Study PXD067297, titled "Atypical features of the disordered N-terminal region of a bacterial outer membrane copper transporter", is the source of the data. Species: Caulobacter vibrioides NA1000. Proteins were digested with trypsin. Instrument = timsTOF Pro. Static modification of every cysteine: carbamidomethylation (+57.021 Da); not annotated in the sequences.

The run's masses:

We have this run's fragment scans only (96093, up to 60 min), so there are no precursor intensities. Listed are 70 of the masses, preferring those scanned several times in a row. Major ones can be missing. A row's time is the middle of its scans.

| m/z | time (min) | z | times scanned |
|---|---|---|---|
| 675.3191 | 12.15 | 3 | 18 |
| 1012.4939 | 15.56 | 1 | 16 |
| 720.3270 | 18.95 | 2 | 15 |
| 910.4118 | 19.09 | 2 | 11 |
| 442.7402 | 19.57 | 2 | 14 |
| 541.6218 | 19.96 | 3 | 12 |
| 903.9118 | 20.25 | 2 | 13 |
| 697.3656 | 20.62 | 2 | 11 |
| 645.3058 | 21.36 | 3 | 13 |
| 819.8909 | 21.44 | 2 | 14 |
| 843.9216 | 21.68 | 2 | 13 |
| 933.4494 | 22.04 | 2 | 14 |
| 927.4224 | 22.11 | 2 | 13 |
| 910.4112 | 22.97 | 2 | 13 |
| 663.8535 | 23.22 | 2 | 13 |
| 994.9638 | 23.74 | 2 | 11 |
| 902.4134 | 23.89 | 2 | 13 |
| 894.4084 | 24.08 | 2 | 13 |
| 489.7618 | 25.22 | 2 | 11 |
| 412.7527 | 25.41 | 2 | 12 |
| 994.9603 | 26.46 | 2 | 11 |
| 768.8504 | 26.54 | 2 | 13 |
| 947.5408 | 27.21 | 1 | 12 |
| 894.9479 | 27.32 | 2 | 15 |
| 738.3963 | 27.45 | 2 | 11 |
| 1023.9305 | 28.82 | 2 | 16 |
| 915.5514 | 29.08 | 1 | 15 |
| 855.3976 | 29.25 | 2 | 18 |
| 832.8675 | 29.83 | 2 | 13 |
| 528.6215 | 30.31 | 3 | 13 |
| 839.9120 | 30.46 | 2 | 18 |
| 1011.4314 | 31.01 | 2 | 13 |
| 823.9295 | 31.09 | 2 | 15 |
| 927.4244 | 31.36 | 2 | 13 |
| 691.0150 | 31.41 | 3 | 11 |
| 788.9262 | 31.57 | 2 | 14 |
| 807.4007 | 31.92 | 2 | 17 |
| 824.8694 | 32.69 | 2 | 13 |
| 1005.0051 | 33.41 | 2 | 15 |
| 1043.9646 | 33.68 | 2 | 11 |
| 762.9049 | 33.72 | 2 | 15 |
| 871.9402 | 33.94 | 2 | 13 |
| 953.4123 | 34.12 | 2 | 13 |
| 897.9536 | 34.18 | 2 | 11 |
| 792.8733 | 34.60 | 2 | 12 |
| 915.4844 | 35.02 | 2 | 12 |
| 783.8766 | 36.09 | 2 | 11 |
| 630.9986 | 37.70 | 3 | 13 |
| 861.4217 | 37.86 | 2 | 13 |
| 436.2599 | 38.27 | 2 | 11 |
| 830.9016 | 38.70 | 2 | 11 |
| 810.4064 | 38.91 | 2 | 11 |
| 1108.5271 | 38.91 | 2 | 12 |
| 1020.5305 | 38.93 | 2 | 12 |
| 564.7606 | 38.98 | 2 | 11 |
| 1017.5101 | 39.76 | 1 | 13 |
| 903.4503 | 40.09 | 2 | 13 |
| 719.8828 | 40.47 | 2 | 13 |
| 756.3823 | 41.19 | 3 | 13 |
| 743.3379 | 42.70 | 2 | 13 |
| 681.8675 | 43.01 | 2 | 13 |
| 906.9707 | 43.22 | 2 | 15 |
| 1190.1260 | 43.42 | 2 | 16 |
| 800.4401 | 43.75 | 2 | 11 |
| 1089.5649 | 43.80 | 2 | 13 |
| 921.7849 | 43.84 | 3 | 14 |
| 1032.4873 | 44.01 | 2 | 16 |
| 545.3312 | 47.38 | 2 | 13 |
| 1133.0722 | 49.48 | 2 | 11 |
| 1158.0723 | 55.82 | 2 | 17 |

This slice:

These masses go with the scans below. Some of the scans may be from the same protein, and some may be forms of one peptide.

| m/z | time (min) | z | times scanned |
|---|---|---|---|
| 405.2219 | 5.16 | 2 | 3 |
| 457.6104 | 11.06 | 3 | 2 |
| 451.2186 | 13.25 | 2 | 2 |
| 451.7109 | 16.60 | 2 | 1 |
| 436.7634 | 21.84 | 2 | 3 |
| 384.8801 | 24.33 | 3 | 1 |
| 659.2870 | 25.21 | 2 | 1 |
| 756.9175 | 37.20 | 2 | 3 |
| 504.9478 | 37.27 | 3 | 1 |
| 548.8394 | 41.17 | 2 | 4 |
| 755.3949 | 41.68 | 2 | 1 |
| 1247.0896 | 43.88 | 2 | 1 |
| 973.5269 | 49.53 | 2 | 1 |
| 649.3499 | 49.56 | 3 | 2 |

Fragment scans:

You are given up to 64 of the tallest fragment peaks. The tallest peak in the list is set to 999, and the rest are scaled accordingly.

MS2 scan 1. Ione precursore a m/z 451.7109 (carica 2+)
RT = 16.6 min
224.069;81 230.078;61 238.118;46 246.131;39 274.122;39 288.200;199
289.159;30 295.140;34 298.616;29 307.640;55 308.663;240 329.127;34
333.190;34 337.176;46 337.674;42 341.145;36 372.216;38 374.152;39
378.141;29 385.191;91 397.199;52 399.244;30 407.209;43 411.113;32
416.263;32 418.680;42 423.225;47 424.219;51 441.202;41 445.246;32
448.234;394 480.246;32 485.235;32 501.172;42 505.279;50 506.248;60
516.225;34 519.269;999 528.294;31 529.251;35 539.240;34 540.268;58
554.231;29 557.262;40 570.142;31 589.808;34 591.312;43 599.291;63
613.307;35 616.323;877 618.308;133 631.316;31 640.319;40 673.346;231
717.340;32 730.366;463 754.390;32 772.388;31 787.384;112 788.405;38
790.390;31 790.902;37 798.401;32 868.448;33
Ions assigned:
288.200 y2
448.234 y3
519.269 y4
616.323 y5
308.663 y5^2
673.346 y6
337.176 y6^2
730.366 y7
787.384 y8
230.078 b3
599.291 y5-NH3
274.122 internal CL
329.127 internal PAC
Proposed peptide: N[Deamidated]GGGPACLR
Reliability: 0.99
Alternatives: nothing close

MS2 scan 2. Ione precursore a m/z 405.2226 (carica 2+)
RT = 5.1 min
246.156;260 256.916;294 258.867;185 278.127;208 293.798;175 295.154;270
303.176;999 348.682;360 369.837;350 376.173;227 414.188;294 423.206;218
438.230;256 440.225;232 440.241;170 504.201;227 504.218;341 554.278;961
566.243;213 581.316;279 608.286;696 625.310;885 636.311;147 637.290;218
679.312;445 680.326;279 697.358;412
Ions assigned:
246.156 y2
303.176 y3
440.241 y4
554.278 y5
625.310 y6
348.682 y7^2
423.206 y4-NH3
608.286 y6-NH3
Proposed peptide: LAANHGAR
Reliability: 0.99
Alternatives: nothing close

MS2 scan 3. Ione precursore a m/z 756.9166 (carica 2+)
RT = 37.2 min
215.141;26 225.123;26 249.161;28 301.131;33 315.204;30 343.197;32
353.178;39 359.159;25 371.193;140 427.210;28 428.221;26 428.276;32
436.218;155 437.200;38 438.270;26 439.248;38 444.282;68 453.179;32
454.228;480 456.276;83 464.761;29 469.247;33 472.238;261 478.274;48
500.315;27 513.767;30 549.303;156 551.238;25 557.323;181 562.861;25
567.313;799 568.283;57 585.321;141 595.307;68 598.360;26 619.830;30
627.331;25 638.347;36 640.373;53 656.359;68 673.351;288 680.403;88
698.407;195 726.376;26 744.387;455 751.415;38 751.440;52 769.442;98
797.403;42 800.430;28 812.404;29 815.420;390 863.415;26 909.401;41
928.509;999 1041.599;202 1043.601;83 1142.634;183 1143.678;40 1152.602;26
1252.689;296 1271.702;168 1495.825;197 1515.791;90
Ions assigned:
444.282 y4
673.351 y6
744.387 y7
815.420 y8
928.509 y9
464.761 y9^2
1041.599 y10
1142.634 y11
371.193 b3
472.238 b4
585.321 b5
698.407 b6
769.442 b7
726.376 y7-H2O
797.403 y8-H2O
1252.689 y12-H2O
627.331 y12-NH3^2
225.123 b2-H2O
353.178 b3-H2O
454.228 b4-H2O
567.313 b5-H2O
680.403 b6-H2O
751.440 b7-H2O
215.141 a2
343.197 a3
Proposed peptide: EIQTILAADNPVTK
Reliability: 0.99
Alternatives: nothing close

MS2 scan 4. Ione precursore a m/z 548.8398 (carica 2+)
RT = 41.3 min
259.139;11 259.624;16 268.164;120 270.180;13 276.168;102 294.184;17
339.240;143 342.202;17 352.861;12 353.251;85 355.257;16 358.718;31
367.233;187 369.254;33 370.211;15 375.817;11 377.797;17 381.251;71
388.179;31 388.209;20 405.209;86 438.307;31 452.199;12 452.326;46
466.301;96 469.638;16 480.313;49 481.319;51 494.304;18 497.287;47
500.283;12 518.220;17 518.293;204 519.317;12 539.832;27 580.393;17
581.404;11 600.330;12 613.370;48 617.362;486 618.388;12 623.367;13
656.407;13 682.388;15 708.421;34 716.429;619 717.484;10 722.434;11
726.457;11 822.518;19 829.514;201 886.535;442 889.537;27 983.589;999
Ions assigned:
276.168 y2
405.209 y3
518.293 y4
617.362 y5
716.429 y6
358.718 y6^2
829.514 y7
886.535 y8
983.589 y9
268.164 b3
381.251 b4
480.313 b5
259.139 y2-NH3
388.179 y3-NH3
500.283 y4-H2O
600.330 y5-NH3
452.326 a5
539.832 precursor-H2O^2
270.180 internal GLV
342.202 internal VIE
367.233 internal PGLV
466.301 internal PGLVV
Proposed peptide: LPGLVVIETR
Reliability: 0.99
Alternatives: nothing close

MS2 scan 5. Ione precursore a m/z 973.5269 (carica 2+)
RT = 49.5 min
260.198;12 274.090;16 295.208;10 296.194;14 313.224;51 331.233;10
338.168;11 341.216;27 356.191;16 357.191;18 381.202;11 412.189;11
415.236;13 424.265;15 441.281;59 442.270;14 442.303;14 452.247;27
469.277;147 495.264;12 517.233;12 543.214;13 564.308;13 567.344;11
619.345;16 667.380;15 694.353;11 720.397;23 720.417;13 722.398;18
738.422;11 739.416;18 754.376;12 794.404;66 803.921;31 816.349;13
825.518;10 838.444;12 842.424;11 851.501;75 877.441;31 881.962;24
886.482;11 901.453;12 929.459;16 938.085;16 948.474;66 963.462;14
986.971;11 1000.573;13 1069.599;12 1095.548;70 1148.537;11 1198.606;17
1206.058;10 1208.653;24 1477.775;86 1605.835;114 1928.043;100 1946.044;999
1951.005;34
Ions assigned:
260.198 y2
331.233 y3
877.441 y8
948.474 y9
1095.548 y10
1208.653 y11
1477.775 y14
1605.835 y15
341.216 b4
469.277 b5
667.380 b7
738.422 b8
851.501 b9
1069.599 b11
313.224 y3-H2O
442.270 y4-H2O
794.404 y15-H2O^2
452.247 b5-NH3
720.397 b8-H2O
441.281 a5
1946.044 precursor
356.191 internal AGVQ
Proposed peptide: LAGVQPTALFAMQSAEAIK
Reliability: 0.99
Alternatives: nothing close

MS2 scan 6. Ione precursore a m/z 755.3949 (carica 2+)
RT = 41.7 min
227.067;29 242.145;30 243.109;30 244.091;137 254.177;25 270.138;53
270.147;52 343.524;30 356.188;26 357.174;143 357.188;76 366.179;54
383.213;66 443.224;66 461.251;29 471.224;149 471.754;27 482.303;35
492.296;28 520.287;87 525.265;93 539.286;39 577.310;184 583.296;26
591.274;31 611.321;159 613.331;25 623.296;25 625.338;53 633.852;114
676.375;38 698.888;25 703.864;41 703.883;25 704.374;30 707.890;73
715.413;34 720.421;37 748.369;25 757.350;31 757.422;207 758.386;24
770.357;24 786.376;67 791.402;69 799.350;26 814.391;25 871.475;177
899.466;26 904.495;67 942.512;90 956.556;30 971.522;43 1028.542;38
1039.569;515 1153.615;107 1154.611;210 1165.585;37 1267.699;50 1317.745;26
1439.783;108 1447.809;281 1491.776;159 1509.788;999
Ions assigned:
383.213 y3
611.321 y5
871.475 y7
942.512 y8
471.754 y8^2
1039.569 y9
520.287 y9^2
1153.615 y10
577.310 y10^2
633.852 y11^2
244.091 b2
357.174 b3
471.224 b4
786.376 b7
899.466 b8
625.338 y11-NH3^2
227.067 b2-NH3
443.224 a4
758.386 a7
366.179 internal LDH
Proposed peptide: DQINPAFLLDHAR
Reliability: 0.99
Alternatives: nothing close

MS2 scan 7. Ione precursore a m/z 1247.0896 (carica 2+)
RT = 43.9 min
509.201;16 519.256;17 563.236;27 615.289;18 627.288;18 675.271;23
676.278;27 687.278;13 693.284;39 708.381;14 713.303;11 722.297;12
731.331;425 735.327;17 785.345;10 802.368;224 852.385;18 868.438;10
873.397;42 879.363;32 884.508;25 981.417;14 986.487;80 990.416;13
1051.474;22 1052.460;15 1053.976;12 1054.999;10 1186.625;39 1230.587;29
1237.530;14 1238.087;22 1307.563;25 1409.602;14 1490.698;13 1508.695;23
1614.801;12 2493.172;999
Ions assigned:
519.256 y5
731.331 y7
802.368 y8
873.397 y9
986.487 y10
1614.801 y17
693.284 b8
879.363 b9
1307.563 b14
785.345 y8-NH3
675.271 b8-H2O
1238.087 precursor-H2O^2
2493.172 precursor
Proposed peptide: AASSASSMWTANAATVLAAPDTADGR
Reliability: 0.90
Alternatives: nothing close

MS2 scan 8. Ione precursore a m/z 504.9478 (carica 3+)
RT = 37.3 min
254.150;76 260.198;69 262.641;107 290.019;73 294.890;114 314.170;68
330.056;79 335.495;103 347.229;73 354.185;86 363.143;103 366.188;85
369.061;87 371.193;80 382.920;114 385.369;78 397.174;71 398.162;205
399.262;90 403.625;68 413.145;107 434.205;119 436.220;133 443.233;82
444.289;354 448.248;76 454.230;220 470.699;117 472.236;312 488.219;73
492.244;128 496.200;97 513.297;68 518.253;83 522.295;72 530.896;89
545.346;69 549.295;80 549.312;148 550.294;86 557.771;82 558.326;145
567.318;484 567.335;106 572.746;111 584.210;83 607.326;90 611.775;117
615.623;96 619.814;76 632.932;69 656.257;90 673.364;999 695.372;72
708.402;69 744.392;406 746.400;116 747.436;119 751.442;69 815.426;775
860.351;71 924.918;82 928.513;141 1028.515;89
The same neutral mass as scan 3, in a different charge state and at about the same time. Shared peaks include that scan's b3, b4, y7, y8 and y9.
Ions assigned:
347.229 y3
558.326 y5
744.392 y7
815.426 y8
928.513 y9
371.193 b3
472.236 b4
454.230 b4-H2O
567.318 b5-H2O
751.442 b7-H2O
399.262 internal TILA
Proposed peptide: EIQTILAADNPVTK
Reliability: 0.99
Alternatives: nothing close

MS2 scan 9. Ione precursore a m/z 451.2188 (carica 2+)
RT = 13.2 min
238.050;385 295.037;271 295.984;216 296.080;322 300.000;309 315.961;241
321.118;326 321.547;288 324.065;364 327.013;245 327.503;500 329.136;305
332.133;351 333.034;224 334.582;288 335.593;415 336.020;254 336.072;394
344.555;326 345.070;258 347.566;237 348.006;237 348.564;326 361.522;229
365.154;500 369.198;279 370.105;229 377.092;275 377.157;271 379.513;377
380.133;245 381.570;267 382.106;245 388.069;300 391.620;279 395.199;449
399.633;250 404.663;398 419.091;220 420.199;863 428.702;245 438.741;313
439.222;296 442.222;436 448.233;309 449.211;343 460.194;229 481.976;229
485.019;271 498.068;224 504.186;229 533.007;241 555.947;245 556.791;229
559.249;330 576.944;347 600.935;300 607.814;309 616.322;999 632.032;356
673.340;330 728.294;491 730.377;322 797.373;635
Compared with scan 1, the neutral mass is about 0.98 Da lighter. The peaks in common include scan 1's y3, y5, y6 and y7.
Ions assigned:
448.233 y3
616.322 y5
673.340 y6
730.377 y7
365.154 b5-H2O
442.222 precursor-H2O^2
Proposed peptide: NGGGPACLR
Reliability: 0.90
Alternatives: nothing close

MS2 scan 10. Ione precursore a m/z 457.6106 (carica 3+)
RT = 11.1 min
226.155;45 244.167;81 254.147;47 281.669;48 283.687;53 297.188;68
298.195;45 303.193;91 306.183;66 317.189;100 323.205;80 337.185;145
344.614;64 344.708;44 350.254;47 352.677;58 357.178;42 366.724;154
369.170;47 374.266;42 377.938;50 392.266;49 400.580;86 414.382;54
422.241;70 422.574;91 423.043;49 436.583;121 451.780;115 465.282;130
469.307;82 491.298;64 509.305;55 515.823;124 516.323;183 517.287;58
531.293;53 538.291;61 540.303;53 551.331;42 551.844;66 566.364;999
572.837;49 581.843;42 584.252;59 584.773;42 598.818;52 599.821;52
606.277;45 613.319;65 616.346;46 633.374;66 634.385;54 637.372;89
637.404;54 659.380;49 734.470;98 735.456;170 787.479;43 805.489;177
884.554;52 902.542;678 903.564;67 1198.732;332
Ions assigned:
244.167 y2
469.307 y4
566.364 y5
283.687 y5^2
637.404 y6
734.470 y7
805.489 y8
902.542 y9
451.780 y9^2
515.823 y10^2
1198.732 y12
637.372 b7
226.155 y2-H2O
323.205 internal PPK
337.185 internal PAPA
465.282 internal PAKPA
491.298 internal PAPPK
531.293 internal PAPAPP
Proposed peptide: TAPAKPAPAPPKPK
Reliability: 0.99
Alternatives: nothing close

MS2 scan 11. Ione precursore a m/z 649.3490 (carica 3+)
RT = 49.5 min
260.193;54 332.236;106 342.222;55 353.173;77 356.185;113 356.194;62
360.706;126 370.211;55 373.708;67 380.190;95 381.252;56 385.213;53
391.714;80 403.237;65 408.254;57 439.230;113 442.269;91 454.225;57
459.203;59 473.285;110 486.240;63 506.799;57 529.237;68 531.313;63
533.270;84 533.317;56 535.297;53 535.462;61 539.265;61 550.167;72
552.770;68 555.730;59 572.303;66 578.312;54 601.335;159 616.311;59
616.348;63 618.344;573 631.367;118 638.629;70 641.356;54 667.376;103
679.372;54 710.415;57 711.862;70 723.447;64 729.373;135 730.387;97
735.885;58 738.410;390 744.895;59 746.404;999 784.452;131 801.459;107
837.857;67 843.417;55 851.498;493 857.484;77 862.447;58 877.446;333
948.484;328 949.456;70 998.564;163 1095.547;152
The same neutral mass as scan 5, in a different charge state and at about the same time. The peaks in common include that scan's b7, b8, b9, y2, y8, y9 and y10.
Ions assigned:
260.193 y2
531.313 y5
618.344 y6
746.404 y7
373.708 y7^2
877.446 y8
439.230 y8^2
948.484 y9
1095.547 y10
667.376 b7
738.410 b8
851.498 b9
998.564 b10
442.269 y4-H2O
729.373 y7-NH3
539.265 y10-H2O^2
730.387 y14-H2O^2
710.415 a8
356.194 internal AGVQ
403.237 internal ALFA
601.335 internal PTALFA
Proposed peptide: LAGVQPTALFAMQSAEAIK
Reliability: 0.99
Alternatives: nothing close

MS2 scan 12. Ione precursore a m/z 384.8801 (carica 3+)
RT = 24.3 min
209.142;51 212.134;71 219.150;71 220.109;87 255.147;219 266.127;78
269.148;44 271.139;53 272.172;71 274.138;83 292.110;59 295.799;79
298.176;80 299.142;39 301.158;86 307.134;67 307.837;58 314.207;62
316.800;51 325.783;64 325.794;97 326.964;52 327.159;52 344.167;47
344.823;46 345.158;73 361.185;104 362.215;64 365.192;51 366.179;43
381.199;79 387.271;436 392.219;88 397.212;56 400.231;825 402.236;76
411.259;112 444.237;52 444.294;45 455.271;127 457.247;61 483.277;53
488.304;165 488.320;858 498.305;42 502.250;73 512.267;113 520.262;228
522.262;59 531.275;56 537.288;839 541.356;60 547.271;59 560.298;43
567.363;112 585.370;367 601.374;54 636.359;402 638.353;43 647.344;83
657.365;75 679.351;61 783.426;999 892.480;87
Ions assigned:
272.172 y2
400.231 y4
537.288 y5
269.148 y5^2
636.359 y6
783.426 y7
392.219 y7^2
271.139 b3
255.147 y2-NH3
520.262 y5-NH3
266.127 internal HGA
361.185 internal NVF
365.192 internal VHGA
Proposed peptide: GVNVFVHGAPR
Reliability: 0.99
Alternatives: nothing close

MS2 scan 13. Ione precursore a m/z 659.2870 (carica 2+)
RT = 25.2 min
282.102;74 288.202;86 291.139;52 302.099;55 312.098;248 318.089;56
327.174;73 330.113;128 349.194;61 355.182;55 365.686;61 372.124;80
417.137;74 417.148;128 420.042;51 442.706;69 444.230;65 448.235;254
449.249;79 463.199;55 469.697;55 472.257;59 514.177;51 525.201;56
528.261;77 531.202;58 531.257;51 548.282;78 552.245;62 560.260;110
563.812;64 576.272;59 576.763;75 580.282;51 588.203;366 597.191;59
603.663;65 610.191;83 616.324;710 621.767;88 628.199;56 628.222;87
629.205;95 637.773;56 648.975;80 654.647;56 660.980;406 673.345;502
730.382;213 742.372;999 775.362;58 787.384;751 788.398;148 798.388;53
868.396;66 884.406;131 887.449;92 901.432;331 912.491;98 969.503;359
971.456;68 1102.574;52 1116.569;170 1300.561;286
Compared with scan 9, the neutral mass is about 416.14 Da heavier. The peaks in common include that scan's y3, y5 and y6.
Ions assigned:
288.202 y2
448.235 y3
616.324 y5
673.345 y6
365.686 y7^2
787.384 y8
901.432 y9
560.260 y11^2
330.113 b3
417.148 b4
588.203 b6
884.406 y9-NH3
442.706 y9-NH3^2
312.098 b3-H2O
628.199 b7-NH3
Proposed peptide: [Gln->pyro-Glu]-QSMSNGGGPACLR
Reliability: 0.99
Alternatives: nothing close

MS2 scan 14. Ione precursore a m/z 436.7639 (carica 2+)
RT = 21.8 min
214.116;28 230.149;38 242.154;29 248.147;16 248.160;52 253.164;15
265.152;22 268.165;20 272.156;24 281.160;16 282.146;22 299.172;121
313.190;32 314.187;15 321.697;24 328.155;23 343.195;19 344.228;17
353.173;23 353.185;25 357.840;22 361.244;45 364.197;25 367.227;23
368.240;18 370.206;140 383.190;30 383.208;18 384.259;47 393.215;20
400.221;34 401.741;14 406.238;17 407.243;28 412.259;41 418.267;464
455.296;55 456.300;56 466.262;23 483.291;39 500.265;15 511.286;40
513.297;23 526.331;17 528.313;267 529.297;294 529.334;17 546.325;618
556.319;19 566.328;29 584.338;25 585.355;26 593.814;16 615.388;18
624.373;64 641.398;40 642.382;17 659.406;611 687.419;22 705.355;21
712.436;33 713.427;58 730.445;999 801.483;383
Ions assigned:
248.160 y2
361.244 y3
418.267 y4
546.325 y5
659.406 y6
730.445 y7
801.483 y8
214.116 b3
230.149 y2-H2O
528.313 y5-H2O
529.297 y5-NH3
265.152 y5-NH3^2
641.398 y6-H2O
642.382 y6-NH3
321.697 y6-NH3^2
712.436 y7-H2O
299.172 internal LQG
370.206 internal ALQG
400.221 internal QGLT
Proposed peptide: AAALQGLTK
Reliability: 0.99
Alternatives: nothing close

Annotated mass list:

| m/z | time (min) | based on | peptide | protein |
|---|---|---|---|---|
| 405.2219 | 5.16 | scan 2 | LAANHGAR | astB1 |
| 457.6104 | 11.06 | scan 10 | TAPAKPAPAPPKPK | Uncharacterized protein (A0A0H3C9A3) |
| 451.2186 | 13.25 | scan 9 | NGGGPACLR | astB1 (or a close relative) |
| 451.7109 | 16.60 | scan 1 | N[Deamidated]GGGPACLR | astB1 (or a close relative) |
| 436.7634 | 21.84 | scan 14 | AAALQGLTK | astB1 |
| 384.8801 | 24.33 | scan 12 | GVNVFVHGAPR | astB1 |
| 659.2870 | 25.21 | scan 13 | [Gln->pyro-Glu]-QSMSNGGGPACLR | astB1 |
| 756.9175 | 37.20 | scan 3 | EIQTILAADNPVTK | astB1 |
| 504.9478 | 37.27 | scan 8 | EIQTILAADNPVTK | astB1 |
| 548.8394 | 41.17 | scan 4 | LPGLVVIETR | astB1 |
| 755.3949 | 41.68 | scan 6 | DQINPAFLLDHAR | astB1 |
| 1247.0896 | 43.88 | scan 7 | AASSASSMWTANAATVLAAPDTADGR | astB1 |
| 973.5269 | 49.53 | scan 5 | LAGVQPTALFAMQSAEAIK | astB1 |
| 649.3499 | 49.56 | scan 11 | LAGVQPTALFAMQSAEAIK | astB1 |

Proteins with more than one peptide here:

- Scans 1, 2, 3, 4, 5, 6, 7, 8, 9, 11, 12, 13 and 14: 10 peptides of N-succinylarginine dihydrolase 1 (astB1, Q9AAL4). These scans cover residues 39-47, 98-123, 180-198, 217-235, 273-282, 324-337, 345-357 and 368-380 of its 426 residues. 1 of the peptides could also come from a close relative.